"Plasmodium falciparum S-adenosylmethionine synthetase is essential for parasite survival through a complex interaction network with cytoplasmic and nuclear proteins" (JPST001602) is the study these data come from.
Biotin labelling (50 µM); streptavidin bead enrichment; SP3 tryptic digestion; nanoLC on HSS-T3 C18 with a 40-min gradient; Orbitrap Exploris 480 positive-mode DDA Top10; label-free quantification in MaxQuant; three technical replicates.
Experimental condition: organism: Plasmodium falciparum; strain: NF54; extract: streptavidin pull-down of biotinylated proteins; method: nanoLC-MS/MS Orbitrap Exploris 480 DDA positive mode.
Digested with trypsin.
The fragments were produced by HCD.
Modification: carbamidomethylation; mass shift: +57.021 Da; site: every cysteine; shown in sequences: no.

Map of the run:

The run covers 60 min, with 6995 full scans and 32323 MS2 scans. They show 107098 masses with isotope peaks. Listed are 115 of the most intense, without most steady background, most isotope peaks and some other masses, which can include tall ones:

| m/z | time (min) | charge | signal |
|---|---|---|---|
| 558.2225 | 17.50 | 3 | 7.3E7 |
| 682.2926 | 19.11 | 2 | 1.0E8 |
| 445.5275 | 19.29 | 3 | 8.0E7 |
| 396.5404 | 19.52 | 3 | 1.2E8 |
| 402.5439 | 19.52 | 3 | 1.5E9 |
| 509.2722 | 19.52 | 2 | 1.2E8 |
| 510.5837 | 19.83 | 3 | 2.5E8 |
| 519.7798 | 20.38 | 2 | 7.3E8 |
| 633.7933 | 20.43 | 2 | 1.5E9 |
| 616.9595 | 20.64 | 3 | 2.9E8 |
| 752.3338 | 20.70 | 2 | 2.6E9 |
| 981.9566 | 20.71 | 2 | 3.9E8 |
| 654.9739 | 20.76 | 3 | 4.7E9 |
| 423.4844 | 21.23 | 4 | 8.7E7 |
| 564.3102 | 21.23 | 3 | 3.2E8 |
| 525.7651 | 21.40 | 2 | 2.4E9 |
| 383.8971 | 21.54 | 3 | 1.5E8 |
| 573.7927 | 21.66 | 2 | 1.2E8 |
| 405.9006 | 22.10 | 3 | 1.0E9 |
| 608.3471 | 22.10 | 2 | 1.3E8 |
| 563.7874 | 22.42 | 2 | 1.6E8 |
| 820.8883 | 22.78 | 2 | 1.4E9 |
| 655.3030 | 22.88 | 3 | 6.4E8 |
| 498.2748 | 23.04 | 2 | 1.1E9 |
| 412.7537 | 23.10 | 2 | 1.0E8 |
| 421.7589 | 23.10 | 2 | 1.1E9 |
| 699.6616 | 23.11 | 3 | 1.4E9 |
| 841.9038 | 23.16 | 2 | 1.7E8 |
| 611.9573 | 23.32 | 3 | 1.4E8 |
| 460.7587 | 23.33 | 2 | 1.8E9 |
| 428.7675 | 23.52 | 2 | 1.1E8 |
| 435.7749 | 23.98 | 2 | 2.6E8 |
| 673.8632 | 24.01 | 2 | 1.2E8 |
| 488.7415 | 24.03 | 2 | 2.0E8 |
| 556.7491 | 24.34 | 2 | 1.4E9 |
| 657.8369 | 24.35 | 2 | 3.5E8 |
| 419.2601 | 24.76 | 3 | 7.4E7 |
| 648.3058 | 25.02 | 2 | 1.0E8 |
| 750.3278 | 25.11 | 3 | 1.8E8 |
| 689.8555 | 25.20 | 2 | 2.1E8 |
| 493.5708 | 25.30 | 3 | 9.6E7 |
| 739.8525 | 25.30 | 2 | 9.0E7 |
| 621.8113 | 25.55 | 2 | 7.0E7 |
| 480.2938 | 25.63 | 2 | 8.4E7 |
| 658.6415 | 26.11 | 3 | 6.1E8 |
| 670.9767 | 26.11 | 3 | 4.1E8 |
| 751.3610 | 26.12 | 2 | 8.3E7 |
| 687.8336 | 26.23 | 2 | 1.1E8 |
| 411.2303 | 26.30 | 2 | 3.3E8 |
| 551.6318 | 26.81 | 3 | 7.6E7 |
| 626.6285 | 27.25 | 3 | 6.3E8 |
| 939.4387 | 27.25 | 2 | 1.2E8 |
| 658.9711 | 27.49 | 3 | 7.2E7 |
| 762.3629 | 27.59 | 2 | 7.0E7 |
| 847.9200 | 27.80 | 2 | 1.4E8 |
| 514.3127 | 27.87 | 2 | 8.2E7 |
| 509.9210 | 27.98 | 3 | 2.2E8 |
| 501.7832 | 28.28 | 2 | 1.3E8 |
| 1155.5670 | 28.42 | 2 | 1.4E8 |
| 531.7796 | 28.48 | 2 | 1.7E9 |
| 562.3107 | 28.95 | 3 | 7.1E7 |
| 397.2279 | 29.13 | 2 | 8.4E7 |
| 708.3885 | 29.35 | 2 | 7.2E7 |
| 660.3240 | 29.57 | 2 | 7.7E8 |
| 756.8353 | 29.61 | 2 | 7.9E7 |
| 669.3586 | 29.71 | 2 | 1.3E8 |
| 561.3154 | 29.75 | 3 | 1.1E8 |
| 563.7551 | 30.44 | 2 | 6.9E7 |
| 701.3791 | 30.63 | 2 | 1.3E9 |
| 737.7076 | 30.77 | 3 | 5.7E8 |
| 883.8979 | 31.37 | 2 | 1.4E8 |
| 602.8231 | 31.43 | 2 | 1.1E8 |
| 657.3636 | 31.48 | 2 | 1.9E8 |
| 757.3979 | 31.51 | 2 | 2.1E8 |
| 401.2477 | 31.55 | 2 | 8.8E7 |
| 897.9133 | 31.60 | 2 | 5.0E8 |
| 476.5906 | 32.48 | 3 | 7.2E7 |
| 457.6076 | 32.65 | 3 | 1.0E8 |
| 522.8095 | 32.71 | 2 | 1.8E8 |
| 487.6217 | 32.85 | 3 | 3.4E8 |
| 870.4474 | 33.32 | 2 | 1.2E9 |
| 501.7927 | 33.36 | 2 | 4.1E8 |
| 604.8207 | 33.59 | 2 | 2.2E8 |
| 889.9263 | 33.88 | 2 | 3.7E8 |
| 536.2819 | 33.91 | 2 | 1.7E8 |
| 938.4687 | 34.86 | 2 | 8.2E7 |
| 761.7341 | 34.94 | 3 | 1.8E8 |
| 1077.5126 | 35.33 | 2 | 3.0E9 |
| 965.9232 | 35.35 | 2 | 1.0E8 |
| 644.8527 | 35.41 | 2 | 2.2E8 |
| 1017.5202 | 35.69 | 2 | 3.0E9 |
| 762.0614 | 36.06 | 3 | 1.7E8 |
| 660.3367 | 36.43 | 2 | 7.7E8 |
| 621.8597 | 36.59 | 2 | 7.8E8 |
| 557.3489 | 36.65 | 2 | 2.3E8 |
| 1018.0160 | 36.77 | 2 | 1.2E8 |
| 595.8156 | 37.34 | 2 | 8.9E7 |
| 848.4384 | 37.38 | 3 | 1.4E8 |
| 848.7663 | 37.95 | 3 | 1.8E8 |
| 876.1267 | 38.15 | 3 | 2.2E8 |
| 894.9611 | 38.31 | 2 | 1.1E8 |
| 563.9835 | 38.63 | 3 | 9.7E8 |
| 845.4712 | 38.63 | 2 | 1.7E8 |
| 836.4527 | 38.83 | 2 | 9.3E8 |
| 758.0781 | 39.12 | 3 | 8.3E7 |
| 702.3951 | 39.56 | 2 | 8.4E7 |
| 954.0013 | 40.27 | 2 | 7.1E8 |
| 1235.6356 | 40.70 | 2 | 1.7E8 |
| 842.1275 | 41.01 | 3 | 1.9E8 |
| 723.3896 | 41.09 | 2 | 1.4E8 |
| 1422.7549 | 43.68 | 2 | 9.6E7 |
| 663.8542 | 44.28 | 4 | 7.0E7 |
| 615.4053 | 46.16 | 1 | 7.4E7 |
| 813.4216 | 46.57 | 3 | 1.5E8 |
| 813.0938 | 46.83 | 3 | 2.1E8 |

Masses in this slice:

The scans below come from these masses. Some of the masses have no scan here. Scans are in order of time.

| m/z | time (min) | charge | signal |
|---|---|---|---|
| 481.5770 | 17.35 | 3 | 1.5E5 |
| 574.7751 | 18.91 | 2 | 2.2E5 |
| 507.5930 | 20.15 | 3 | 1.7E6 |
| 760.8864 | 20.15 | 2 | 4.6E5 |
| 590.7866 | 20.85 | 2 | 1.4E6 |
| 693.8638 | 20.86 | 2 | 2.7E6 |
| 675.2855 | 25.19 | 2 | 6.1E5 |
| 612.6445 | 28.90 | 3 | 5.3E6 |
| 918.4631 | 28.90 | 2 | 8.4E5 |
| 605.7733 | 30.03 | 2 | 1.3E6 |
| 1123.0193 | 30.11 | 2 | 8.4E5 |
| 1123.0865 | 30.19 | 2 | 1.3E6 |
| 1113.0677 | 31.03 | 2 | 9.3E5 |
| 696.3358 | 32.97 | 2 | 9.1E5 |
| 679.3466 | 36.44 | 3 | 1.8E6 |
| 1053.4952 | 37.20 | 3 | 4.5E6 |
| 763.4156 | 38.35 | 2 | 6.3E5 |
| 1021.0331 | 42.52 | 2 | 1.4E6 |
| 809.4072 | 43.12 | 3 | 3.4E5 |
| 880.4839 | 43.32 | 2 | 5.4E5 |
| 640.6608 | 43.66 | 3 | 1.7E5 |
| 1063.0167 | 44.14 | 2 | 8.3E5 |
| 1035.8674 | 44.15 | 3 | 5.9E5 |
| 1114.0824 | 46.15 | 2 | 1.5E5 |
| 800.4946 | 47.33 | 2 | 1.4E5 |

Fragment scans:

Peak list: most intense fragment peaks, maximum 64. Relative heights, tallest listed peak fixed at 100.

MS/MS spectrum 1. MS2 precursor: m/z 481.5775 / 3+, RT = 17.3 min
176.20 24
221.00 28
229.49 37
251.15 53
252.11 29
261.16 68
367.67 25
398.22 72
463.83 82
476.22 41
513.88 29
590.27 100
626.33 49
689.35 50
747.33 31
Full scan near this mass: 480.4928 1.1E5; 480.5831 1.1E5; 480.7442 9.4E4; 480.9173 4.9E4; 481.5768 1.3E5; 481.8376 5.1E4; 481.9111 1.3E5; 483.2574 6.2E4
Putative peptide: [Gln->pyro-Glu]-QNIHNVQDIHNK, 99%
Interpreted peaks:
mz,ion
251.15,internal-IH
252.11,internal-HN
261.16,y2
398.22,y3
476.22,b4
590.27,b5
626.33,y5

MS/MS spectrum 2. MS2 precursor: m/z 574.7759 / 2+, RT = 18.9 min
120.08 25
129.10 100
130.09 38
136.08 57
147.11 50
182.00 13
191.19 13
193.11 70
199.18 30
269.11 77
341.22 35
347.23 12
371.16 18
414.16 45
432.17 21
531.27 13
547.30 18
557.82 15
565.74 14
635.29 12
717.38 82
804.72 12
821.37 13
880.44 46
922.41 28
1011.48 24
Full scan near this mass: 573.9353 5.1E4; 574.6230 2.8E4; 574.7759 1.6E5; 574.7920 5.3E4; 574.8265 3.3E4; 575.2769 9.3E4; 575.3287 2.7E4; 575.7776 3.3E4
Putative peptide: HMYPGTDSLK, 99%
Interpreted peaks:
mz,ion
129.10,y1-H2O
130.09,y1-NH3
136.08,Y immonium
147.11,y1
269.11,b2
347.23,y3
371.16,internal-PGTD
414.16,b3-H2O
432.17,b3
717.38,y7
880.44,y8
1011.48,y9

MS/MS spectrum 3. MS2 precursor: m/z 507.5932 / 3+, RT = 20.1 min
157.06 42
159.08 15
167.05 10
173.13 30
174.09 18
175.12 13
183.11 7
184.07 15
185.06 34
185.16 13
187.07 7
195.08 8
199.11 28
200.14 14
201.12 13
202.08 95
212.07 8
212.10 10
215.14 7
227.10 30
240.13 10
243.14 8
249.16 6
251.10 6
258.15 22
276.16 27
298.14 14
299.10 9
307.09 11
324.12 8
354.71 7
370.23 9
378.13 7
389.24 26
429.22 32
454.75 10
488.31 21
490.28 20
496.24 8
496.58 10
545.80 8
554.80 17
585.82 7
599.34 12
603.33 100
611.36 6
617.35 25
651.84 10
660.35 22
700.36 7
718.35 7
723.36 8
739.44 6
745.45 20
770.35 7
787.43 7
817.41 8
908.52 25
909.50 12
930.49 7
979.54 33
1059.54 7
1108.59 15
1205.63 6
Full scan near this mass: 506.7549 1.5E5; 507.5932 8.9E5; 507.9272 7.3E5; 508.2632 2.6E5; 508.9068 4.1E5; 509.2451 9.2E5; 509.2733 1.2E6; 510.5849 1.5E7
Putative peptide: SNNPEAYKEVIEK, 99%
Interpreted peaks:
mz,ion
174.09,a2
184.07,b2-H2O
185.06,b2-NH3
199.11,internal-PE-CO
202.08,b2
212.10,internal-NP
215.14,internal-IE-CO
227.10,internal-PE
243.14,internal-IE
258.15,y2-H2O
276.16,y2
298.14,internal-PEA
299.10,b3-NH3
389.24,y3
454.75,y7 2+
488.31,y4
490.28,y8 2+
545.80,y9-H2O 2+
554.80,y9 2+
599.34,y5-H2O
603.33,y10 2+
617.35,y5
651.84,y11-NH3 2+
660.35,y11 2+
745.45,y6
908.52,y7
979.54,y8
1108.59,y9
1205.63,y10

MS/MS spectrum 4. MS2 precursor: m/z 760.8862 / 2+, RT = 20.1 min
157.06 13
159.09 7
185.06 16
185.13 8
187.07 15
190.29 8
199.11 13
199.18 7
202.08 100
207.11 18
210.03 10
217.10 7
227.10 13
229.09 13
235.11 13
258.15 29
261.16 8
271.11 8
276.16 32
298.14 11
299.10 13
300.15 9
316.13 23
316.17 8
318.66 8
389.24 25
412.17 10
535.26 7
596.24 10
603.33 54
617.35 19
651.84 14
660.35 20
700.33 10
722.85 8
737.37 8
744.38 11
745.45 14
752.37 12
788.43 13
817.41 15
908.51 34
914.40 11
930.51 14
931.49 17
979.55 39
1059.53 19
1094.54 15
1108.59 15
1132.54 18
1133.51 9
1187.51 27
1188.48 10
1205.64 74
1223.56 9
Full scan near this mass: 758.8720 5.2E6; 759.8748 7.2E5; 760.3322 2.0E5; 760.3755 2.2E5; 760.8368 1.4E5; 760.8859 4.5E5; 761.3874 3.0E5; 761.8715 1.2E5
The same neutral mass as scan 3, at another charge and at about the same time. The peaks in common include scan 3's y5, y6, y7, y8, y9, y10, y10 2+ and y11 2+.
Putative peptide: SNNPEAYKEVIEK, 99%
Interpreted peaks:
mz,ion
185.06,b2-NH3
199.11,internal-PE-CO
202.08,b2
207.11,internal-AY-CO
227.10,internal-PE
229.09,internal-NN
235.11,internal-AY
258.15,y2-H2O
276.16,y2
298.14,internal-PEA
299.10,b3-NH3
316.13,b3
389.24,y3
596.24,b6-NH3
603.33,y10 2+
617.35,y5
651.84,y11-NH3 2+
660.35,y11 2+
745.45,y6
752.37,p-NH3 2+
908.51,y7
979.55,y8
1108.59,y9
1132.54,b10
1205.64,y10

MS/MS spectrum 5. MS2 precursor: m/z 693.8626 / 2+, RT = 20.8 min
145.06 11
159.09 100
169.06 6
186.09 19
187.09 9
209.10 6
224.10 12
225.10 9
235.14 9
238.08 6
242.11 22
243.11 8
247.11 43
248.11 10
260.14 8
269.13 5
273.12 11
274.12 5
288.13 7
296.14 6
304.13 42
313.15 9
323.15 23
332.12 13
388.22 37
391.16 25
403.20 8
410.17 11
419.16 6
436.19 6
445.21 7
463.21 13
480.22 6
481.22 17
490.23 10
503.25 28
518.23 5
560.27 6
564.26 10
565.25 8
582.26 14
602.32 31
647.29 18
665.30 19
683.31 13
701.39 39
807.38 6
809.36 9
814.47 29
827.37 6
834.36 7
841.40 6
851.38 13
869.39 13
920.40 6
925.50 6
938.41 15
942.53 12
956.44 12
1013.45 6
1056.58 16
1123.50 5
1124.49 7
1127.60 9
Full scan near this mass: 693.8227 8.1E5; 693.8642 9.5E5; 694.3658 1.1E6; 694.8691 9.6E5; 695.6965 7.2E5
Putative peptide: ASTANQLVVDGPSK, 90%
Interpreted peaks:
mz,ion
242.11,b3-H2O
313.15,b4-H2O
388.22,y4
445.21,b5
503.25,y5
602.32,y6
701.39,y7
814.47,y8
925.50,y9-NH3
942.53,y9
1056.58,y10
1127.60,y11

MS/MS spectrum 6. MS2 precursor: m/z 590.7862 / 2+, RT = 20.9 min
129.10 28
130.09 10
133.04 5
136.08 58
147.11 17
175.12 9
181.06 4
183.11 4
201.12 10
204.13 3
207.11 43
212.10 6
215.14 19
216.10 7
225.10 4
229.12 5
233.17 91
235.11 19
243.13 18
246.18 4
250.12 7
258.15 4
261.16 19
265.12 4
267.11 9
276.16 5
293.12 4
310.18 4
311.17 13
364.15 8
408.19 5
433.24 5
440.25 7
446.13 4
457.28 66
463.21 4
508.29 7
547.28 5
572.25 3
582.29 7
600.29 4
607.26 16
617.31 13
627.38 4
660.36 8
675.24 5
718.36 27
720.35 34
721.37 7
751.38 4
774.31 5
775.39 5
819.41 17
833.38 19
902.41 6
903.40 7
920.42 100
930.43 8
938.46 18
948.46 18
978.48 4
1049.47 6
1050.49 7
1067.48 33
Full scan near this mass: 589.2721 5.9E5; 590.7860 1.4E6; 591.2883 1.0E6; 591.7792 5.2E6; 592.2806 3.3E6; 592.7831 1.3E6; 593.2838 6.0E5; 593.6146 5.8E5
Putative peptide: IFSDTCPNVK, 99%
Interpreted peaks:
mz,ion
129.10,y1-H2O
130.09,y1-NH3
133.04,C(cam) immonium
147.11,y1
212.10,internal-PN
233.17,a2
246.18,y2
261.16,b2
311.17,internal-PNV
408.19,y7-H2O 2+
440.25,y4-NH3
457.28,y4
463.21,b4
600.29,y5-NH3
617.31,y5
718.36,y6
833.38,y7
902.41,y8-H2O
903.40,y8-NH3
920.42,y8
1049.47,y9-H2O
1067.48,y9
Probably mixed in: AYEVLSDEEK (2+), giving b2 235.11, b3 364.15, y5 607.26, y7 819.41, y8 948.46

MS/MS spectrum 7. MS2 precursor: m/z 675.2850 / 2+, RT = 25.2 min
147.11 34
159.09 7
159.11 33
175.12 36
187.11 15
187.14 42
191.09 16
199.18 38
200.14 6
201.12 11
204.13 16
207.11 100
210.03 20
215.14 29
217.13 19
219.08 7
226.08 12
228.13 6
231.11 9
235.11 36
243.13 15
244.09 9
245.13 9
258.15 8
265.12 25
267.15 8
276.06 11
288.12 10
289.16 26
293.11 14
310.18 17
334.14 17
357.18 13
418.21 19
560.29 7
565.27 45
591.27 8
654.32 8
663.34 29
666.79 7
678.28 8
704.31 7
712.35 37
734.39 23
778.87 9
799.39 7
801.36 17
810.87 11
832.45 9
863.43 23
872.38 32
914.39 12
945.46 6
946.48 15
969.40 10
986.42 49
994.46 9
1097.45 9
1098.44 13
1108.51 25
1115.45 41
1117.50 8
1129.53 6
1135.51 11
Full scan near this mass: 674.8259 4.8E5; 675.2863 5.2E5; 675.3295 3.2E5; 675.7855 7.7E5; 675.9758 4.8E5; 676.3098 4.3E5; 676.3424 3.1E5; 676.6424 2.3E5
Putative peptide: AYENCFFENR, 99%
Interpreted peaks:
mz,ion
175.12,y1
207.11,a2
235.11,b2
289.16,y2
418.21,y3
565.27,y4
712.35,y5
872.38,y6
969.40,y7-NH3
986.42,y7
1097.45,y8-H2O
1098.44,y8-NH3
1115.45,y8
Probably mixed in: IENMEAPIYDR (2+), giving b2 243.13, b3 357.18, y5 663.34, y6 734.39, y7 863.43, y8 994.46, y9 1108.51

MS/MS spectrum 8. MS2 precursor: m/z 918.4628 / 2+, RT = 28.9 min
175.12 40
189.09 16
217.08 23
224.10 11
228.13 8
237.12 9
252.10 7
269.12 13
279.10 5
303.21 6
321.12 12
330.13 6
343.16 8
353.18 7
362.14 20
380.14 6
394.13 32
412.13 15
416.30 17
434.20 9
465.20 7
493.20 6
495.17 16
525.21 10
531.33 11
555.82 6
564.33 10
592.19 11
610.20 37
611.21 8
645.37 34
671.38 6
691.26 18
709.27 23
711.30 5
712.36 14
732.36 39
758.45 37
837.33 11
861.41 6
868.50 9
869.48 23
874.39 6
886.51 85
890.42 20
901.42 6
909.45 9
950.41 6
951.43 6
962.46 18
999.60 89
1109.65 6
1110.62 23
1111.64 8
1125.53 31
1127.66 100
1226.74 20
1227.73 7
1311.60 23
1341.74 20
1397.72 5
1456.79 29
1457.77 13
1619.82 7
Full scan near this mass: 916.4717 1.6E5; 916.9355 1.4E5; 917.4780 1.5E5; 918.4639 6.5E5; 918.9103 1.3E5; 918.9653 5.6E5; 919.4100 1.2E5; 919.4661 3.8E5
Putative peptide: DTYDDVQIQINDLKR, 99%
Interpreted peaks:
mz,ion
175.12,y1
189.09,a2
217.08,b2
228.13,internal-VQ
279.10,internal-YD
303.21,y2
330.13,internal-DDV
343.16,internal-DVQ
362.14,b3-H2O
380.14,b3
394.13,internal-YDD
416.30,y3
495.17,b4
531.33,y4
555.82,y9-NH3 2+
564.33,y9 2+
592.19,b5-H2O
610.20,b5
645.37,y5
671.38,y11 2+
691.26,b6-H2O
709.27,b6
758.45,y6
837.33,b7
868.50,y7-H2O
869.48,y7-NH3
886.51,y7
950.41,b8
999.60,y8
1109.65,y9-H2O
1110.62,y9-NH3
1127.66,y9
1341.74,y11
1456.79,y12

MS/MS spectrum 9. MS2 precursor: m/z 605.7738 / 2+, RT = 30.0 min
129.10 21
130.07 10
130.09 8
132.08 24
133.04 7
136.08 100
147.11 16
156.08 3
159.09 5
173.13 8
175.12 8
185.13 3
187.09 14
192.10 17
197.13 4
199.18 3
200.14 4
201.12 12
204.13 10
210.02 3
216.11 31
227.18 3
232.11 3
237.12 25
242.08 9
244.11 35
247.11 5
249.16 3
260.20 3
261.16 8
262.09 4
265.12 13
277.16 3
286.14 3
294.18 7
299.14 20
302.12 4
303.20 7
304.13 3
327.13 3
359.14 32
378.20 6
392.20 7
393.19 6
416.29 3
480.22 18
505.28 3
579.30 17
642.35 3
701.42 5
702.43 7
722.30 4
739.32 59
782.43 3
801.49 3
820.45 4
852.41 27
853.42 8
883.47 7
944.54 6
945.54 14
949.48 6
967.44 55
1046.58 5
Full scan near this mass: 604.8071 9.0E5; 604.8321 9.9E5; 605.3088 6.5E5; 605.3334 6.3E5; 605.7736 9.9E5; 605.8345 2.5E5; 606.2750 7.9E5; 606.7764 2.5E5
Putative peptide: GWDICVSSMR, 99%
Interpreted peaks:
mz,ion
133.04,C(cam) immonium
159.09,W immonium
175.12,y1
216.11,a2
244.11,b2
359.14,b3
393.19,y3
480.22,y4
579.30,y5
722.30,y6-NH3
739.32,y6
852.41,y7
967.44,y8

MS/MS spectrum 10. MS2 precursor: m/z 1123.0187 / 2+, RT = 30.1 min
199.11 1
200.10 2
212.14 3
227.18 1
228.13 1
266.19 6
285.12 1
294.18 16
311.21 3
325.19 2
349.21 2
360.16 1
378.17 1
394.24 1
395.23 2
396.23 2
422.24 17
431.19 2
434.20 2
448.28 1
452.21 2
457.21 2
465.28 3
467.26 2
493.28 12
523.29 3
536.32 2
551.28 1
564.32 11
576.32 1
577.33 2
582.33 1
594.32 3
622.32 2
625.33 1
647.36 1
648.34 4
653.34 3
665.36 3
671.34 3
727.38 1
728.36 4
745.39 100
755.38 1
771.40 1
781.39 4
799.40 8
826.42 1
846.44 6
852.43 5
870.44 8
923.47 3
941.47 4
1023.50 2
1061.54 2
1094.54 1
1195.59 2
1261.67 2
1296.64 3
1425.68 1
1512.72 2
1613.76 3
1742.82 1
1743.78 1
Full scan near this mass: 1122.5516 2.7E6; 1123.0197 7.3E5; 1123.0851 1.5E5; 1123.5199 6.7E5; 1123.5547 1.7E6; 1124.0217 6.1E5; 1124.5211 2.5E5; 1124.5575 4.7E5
Putative peptide: GSINMETSETTATDMVEVTTK, 90%
Interpreted peaks:
mz,ion
349.21,y3
448.28,y4
1023.50,y9
1094.54,y10
1195.59,y11
1296.64,y12
1425.68,y13
1512.72,y14
1613.76,y15
1742.82,y16

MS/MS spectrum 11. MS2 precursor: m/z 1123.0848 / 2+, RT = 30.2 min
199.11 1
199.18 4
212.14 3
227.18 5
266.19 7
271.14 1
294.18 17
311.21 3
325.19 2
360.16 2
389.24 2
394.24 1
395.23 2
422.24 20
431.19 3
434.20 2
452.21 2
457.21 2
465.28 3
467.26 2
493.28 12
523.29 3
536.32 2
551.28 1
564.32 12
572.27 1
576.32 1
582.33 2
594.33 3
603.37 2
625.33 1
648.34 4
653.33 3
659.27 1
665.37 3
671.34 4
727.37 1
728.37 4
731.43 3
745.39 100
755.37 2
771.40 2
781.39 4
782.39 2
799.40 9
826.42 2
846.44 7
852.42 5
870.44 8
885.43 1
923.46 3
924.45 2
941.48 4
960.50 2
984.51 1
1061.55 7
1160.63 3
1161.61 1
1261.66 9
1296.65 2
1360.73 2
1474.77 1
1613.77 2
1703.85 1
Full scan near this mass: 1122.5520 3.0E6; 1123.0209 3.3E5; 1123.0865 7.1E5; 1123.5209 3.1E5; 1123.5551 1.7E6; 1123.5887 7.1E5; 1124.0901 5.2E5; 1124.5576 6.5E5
Putative peptide: IIVSEDNNVTVTNDGATILEK, 99%
Interpreted peaks:
mz,ion
199.18,a2
227.18,b2
389.24,y3
603.37,y5
731.43,y7
852.42,y16 2+
885.43,b8
960.50,y9
984.51,b9
1061.55,y10
1160.63,y11
1261.66,y12
1360.73,y13
1474.77,y14
1703.85,y16

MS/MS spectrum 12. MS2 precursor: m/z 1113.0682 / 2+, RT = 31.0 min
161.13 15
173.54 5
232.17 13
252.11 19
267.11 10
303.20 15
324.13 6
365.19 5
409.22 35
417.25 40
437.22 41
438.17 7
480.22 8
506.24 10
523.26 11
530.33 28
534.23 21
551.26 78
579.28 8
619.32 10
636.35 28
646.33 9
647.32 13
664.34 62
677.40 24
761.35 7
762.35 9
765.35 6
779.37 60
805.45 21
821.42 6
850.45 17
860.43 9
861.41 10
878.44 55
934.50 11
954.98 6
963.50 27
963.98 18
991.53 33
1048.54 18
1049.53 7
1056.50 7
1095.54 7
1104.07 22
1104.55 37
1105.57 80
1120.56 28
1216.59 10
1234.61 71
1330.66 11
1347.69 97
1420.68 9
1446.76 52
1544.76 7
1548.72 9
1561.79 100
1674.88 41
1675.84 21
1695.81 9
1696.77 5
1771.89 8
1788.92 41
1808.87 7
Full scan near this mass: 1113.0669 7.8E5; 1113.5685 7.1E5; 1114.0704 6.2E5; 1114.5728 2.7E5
Putative peptide: unidentified

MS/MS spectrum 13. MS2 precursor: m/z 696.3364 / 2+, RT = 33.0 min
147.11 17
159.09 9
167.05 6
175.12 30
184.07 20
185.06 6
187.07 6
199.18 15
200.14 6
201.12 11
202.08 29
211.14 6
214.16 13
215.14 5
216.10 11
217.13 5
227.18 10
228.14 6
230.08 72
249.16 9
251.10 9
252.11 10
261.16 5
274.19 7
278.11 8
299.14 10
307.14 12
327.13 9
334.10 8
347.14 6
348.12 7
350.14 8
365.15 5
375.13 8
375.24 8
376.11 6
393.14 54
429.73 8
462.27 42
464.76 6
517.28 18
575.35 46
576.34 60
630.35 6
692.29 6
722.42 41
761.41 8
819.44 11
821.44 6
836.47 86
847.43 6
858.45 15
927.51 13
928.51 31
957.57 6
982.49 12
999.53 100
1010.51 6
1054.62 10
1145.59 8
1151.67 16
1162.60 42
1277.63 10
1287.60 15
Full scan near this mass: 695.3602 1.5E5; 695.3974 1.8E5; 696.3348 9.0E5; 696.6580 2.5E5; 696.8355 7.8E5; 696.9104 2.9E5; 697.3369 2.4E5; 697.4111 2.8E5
Putative peptide: NDYYNFLSTVR, 99%
Interpreted peaks:
mz,ion
175.12,y1
201.12,internal-LS
202.08,a2
230.08,b2
261.16,internal-FL
274.19,y2
278.11,internal-YN
299.14,internal-YY-CO
327.13,internal-YY
365.15,a3
375.13,b3-H2O
375.24,y3
376.11,b3-NH3
393.14,b3
462.27,y4
575.35,y5
722.42,y6
819.44,y7-NH3
836.47,y7
999.53,y8
1162.60,y9
1277.63,y10

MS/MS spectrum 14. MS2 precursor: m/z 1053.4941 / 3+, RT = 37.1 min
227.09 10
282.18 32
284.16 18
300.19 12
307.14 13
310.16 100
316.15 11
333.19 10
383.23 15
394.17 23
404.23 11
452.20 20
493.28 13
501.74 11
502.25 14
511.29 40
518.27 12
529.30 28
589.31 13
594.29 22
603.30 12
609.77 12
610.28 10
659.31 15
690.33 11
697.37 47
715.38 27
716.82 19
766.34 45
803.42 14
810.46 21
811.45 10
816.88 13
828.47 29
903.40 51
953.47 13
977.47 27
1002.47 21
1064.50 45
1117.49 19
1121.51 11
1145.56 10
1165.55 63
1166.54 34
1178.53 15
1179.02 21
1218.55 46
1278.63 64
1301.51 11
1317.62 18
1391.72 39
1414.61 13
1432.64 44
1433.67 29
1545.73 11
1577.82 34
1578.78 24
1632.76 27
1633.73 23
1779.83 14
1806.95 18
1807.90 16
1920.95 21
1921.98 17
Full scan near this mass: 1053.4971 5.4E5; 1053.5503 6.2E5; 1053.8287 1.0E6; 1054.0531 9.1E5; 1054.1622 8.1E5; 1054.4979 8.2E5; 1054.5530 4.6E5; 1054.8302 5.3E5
Putative peptide: LSTFK[Biotin]NNNSFFSIDVTDVHGDSISCK, 90%
Interpreted peaks:
mz,ion
284.16,b3-H2O
307.14,y2
316.15,internal-SID
394.17,y3
452.20,y8 2+
501.74,y9 2+
594.29,y5
603.30,internal-TFK[Biotin]
609.77,y11 2+
659.31,y12 2+
690.33,b10 2+
716.82,y13 2+
766.34,y7
803.42,b5
816.88,y15 2+
903.40,y8
1002.47,y9
1117.49,y10
1121.51,y20 2+
1178.53,y21 2+
1218.55,y11
1317.62,y12
1432.64,y13
1545.73,y14
1632.76,y15
1779.83,y16

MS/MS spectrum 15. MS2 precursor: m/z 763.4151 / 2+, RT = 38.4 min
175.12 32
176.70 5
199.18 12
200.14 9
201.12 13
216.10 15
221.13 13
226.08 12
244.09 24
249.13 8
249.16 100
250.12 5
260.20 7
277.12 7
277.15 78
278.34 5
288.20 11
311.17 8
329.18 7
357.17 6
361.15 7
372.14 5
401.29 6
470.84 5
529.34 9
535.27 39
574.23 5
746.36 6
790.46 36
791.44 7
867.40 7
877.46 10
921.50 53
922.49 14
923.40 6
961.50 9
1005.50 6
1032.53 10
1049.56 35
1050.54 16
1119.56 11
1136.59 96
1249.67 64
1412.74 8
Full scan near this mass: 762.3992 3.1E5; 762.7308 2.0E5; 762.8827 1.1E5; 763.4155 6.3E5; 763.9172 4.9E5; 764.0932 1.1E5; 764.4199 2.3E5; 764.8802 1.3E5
Putative peptide: IYLSQMNFQLIR, 99%
Interpreted peaks:
mz,ion
175.12,y1
201.12,internal-LS
216.10,internal-SQ
249.16,a2
277.15,b2
288.20,y2
311.17,internal-LSQ-H2O
329.18,internal-LSQ
401.29,y3
529.34,y4
790.46,y6
921.50,y7
1032.53,y8-NH3
1049.56,y8
1119.56,y9-NH3
1136.59,y9
1249.67,y10
1412.74,y11

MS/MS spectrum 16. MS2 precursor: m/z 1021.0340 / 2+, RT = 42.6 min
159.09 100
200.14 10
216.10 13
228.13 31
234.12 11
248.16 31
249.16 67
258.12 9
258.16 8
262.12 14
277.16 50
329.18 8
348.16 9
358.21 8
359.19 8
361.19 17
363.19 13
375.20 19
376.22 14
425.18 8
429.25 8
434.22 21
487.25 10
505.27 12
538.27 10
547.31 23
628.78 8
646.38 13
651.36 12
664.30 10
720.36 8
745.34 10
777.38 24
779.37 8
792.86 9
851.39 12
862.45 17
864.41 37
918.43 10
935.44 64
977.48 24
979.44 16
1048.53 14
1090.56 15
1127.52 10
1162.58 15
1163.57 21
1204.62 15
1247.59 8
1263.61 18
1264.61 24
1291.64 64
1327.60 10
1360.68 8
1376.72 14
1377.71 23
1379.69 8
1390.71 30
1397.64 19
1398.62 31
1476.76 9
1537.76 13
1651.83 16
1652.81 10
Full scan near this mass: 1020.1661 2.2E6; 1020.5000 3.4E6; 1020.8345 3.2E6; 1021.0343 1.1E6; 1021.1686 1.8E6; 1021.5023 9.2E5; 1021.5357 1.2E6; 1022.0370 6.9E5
Putative peptide: YIINFVSNLDTDVLADTK, 99%
Interpreted peaks:
mz,ion
248.16,y2
249.16,a2
277.16,b2
361.19,internal-NFV
363.19,y3
375.20,internal-INF
434.22,y4
487.25,b4-NH3
547.31,y5
646.38,y6
651.36,b5
862.45,y8
977.48,y9
1090.56,y10
1162.58,b10-NH3
1204.62,y11
1263.61,b11-NH3
1264.61,b11-NH3 iso1
1291.64,y12
1390.71,y13
1476.76,b13-H2O
1537.76,y14
1651.83,y15
Probably mixed in: YDDKTDLQFEAAWVITNIASGSQEQTK (3+), giving y3 376.22, y4 505.27, y6 720.36, y7 777.38, y8 864.41, y9 935.44, b8 979.44, y10 1048.53

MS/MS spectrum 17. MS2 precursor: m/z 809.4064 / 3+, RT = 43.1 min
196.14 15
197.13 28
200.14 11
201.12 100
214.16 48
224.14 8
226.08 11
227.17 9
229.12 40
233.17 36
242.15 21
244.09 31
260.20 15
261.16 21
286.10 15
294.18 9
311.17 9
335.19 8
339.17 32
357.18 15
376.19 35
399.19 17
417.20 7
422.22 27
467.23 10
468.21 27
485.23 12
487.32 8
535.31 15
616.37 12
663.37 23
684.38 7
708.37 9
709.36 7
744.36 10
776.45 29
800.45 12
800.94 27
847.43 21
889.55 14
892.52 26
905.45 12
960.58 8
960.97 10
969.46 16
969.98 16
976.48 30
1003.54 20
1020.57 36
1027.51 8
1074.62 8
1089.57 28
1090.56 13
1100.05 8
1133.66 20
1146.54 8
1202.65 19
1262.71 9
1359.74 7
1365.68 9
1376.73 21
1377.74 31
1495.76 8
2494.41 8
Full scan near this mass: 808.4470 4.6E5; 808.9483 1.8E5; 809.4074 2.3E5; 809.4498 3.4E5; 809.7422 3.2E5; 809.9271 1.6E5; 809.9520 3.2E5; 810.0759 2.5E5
Putative peptide: DIFIEDAKECMNALLQISSTK, 99%
Interpreted peaks:
mz,ion
201.12,a2
229.12,b2
335.19,y3
376.19,b3
422.22,y4
535.31,y5
663.37,y6
776.45,y7
847.43,y15 2+
889.55,y8
960.58,y9
960.97,y17-NH3 2+
969.46,y17 2+
1074.62,y10
1090.56,y19-H2O 2+
1365.68,y12
Probably mixed in: ESSILLEYYNIFK (2+), giving y2 294.18, b4 417.20, y7 976.48, y8 1089.57, y9 1202.65

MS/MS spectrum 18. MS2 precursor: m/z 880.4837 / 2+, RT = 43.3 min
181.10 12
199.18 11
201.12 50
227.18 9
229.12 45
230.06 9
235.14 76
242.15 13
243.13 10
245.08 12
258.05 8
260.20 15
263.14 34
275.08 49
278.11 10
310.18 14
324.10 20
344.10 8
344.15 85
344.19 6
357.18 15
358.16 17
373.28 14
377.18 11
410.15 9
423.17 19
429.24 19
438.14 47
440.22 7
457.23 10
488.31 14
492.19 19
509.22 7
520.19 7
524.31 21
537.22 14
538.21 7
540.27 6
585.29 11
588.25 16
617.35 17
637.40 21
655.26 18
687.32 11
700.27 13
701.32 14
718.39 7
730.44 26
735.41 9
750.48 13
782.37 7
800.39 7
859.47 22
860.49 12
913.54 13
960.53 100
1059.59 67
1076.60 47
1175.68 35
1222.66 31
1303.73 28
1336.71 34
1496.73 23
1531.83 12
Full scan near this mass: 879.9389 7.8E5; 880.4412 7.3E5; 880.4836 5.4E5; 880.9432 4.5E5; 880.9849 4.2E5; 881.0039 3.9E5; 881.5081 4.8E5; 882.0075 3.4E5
Putative peptide: VEDIQVYYLLTLYK, 99%
Interpreted peaks:
mz,ion
201.12,a2
229.12,b2
310.18,y2
344.15,b3
357.18,internal-DIQ
358.16,internal-EDI
440.22,internal-YYL
457.23,b4
524.31,y4
585.29,b5
637.40,y5
750.48,y6
913.54,y7
1059.59,y8-NH3
1076.60,y8
1175.68,y9
1303.73,y10
1531.83,y12
Probably mixed in: VYCNYVTEIEDLIK (2+), giving y2 260.20, b2 263.14, y3 373.28, b3 423.17, y4 488.31, y5 617.35, b5 700.27, y6 730.44, y8 960.53, y10 1222.66, y11 1336.71, y12 1496.73

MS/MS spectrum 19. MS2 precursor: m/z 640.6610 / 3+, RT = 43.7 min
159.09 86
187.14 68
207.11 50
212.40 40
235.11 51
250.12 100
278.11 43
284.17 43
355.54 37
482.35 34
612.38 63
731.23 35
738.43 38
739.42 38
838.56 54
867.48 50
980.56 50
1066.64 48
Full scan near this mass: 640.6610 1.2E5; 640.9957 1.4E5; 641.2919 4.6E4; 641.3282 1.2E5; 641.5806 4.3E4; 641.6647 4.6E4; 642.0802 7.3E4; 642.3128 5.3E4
Putative peptide: NYSFLWELENNILHK, 90%
Interpreted peaks:
mz,ion
159.09,W immonium
250.12,a2
278.11,b2
284.17,y2
738.43,y6
867.48,y7
980.56,y8

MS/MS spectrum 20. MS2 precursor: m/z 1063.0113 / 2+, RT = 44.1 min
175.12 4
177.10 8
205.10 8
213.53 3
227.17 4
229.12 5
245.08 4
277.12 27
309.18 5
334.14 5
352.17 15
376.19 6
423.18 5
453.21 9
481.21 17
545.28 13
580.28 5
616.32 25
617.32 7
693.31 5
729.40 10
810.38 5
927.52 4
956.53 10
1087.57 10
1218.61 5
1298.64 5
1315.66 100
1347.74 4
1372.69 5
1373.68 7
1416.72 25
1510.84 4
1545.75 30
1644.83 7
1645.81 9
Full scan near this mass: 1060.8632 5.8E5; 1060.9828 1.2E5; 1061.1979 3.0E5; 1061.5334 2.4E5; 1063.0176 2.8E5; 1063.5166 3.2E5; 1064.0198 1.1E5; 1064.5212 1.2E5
Putative peptide: GFFEVETPMMNLIAGGANAR, 90%
Interpreted peaks:
mz,ion
175.12,y1
177.10,a2
205.10,b2
229.12,internal-EV
277.12,internal-FE
352.17,b3
376.19,internal-FEV
453.21,a4
481.21,b4
545.28,y6
580.28,b5
616.32,y7
729.40,y8
956.53,y10
1087.57,y11
1218.61,y12
1298.64,y13-NH3
1315.66,y13
1416.72,y14
1545.75,y15
1644.83,y16

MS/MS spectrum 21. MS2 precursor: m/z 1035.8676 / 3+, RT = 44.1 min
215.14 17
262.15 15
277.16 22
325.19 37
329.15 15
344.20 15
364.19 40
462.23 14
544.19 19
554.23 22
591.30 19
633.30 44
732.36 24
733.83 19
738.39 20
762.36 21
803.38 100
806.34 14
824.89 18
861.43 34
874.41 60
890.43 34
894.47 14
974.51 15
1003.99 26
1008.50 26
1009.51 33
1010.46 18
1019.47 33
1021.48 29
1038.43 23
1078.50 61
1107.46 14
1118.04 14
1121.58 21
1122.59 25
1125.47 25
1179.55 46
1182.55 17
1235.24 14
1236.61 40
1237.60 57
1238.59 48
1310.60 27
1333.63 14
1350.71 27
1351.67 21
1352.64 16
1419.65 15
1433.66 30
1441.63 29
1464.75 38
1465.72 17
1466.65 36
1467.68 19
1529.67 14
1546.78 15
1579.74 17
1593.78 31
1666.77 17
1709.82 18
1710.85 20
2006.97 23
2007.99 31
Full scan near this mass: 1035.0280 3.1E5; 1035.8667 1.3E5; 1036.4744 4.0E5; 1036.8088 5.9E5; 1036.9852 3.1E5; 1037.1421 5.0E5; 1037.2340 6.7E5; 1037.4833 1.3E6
Putative peptide: LTFPVQWNLPSIYLTNDEIVEDENKK, 90%
Interpreted peaks:
mz,ion
215.14,b2
344.20,b3-H2O
762.36,y6
861.43,y7
974.51,y8
1003.99,y17 2+
1433.66,y12
1546.78,y13
1709.82,y14
2006.97,y17
Probably mixed in: YRGDQDATMSILDISMMTGFAPDTDDLK (3+), giving y5 591.30, y7 803.38, b7 806.34, y8 874.41, y9 1021.48, b9 1038.43, y10 1078.50, y11 1179.55, y12 1310.60, y13 1441.63, b13 1466.65, b14 1579.74, b15 1666.77

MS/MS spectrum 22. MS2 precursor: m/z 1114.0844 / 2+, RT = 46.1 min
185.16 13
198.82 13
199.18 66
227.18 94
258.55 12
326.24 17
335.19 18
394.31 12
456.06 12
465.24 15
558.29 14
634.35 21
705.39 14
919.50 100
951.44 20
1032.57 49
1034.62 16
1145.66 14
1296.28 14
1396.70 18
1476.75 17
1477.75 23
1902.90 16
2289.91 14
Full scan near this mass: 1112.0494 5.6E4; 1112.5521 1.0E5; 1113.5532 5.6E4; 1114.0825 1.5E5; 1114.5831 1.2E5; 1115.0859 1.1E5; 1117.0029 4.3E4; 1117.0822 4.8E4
Putative peptide: LIVFDYDDTILPTSWITSK, 90%
Interpreted peaks:
mz,ion
199.18,a2
227.18,b2
326.24,b3
335.19,y3
634.35,y5
919.50,y8
1032.57,y9
1145.66,y10
1476.75,y13
1477.75,y13 iso1

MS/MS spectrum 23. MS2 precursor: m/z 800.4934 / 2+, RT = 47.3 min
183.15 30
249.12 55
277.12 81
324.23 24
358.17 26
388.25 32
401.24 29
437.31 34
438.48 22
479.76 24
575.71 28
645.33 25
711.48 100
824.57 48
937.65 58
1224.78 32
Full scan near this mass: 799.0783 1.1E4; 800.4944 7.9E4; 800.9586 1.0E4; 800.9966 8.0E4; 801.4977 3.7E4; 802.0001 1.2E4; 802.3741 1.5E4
Putative peptide: EFVSSIIIPLLIQK, 90%
Interpreted peaks:
mz,ion
249.12,a2
277.12,b2
324.23,internal-IIP
358.17,b3-H2O
388.25,y3
401.24,internal-SSII
437.31,internal-IIIP
645.33,b6-H2O
711.48,y6
824.57,y7
937.65,y8
1224.78,y11

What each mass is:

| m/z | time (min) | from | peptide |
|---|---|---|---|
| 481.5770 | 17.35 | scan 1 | [Gln->pyro-Glu]-QNIHNVQDIHNK |
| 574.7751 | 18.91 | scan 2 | HMYPGTDSLK |
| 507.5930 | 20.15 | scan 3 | SNNPEAYKEVIEK |
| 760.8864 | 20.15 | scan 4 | SNNPEAYKEVIEK |
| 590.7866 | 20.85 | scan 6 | IFSDTCPNVK |
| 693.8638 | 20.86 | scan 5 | ASTANQLVVDGPSK |
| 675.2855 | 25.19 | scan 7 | AYENCFFENR |
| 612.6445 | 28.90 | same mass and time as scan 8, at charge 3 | DTYDDVQIQINDLKR |
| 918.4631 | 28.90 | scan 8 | DTYDDVQIQINDLKR |
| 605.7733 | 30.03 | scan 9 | GWDICVSSMR |
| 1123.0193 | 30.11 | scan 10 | GSINMETSETTATDMVEVTTK |
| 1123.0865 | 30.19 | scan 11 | IIVSEDNNVTVTNDGATILEK |
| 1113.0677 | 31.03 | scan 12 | unknown |
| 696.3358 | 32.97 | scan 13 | NDYYNFLSTVR |
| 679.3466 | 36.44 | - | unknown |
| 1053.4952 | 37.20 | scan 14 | LSTFK[Biotin]NNNSFFSIDVTDVHGDSISCK |
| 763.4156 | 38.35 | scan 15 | IYLSQMNFQLIR |
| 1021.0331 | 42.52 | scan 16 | YIINFVSNLDTDVLADTK |
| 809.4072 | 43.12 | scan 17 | DIFIEDAKECMNALLQISSTK |
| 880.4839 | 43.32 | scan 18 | VEDIQVYYLLTLYK |
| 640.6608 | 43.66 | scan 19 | NYSFLWELENNILHK |
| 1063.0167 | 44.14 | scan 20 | GFFEVETPMMNLIAGGANAR |
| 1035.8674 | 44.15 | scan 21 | LTFPVQWNLPSIYLTNDEIVEDENKK |
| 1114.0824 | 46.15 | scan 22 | LIVFDYDDTILPTSWITSK |
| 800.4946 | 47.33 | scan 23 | EFVSSIIIPLLIQK |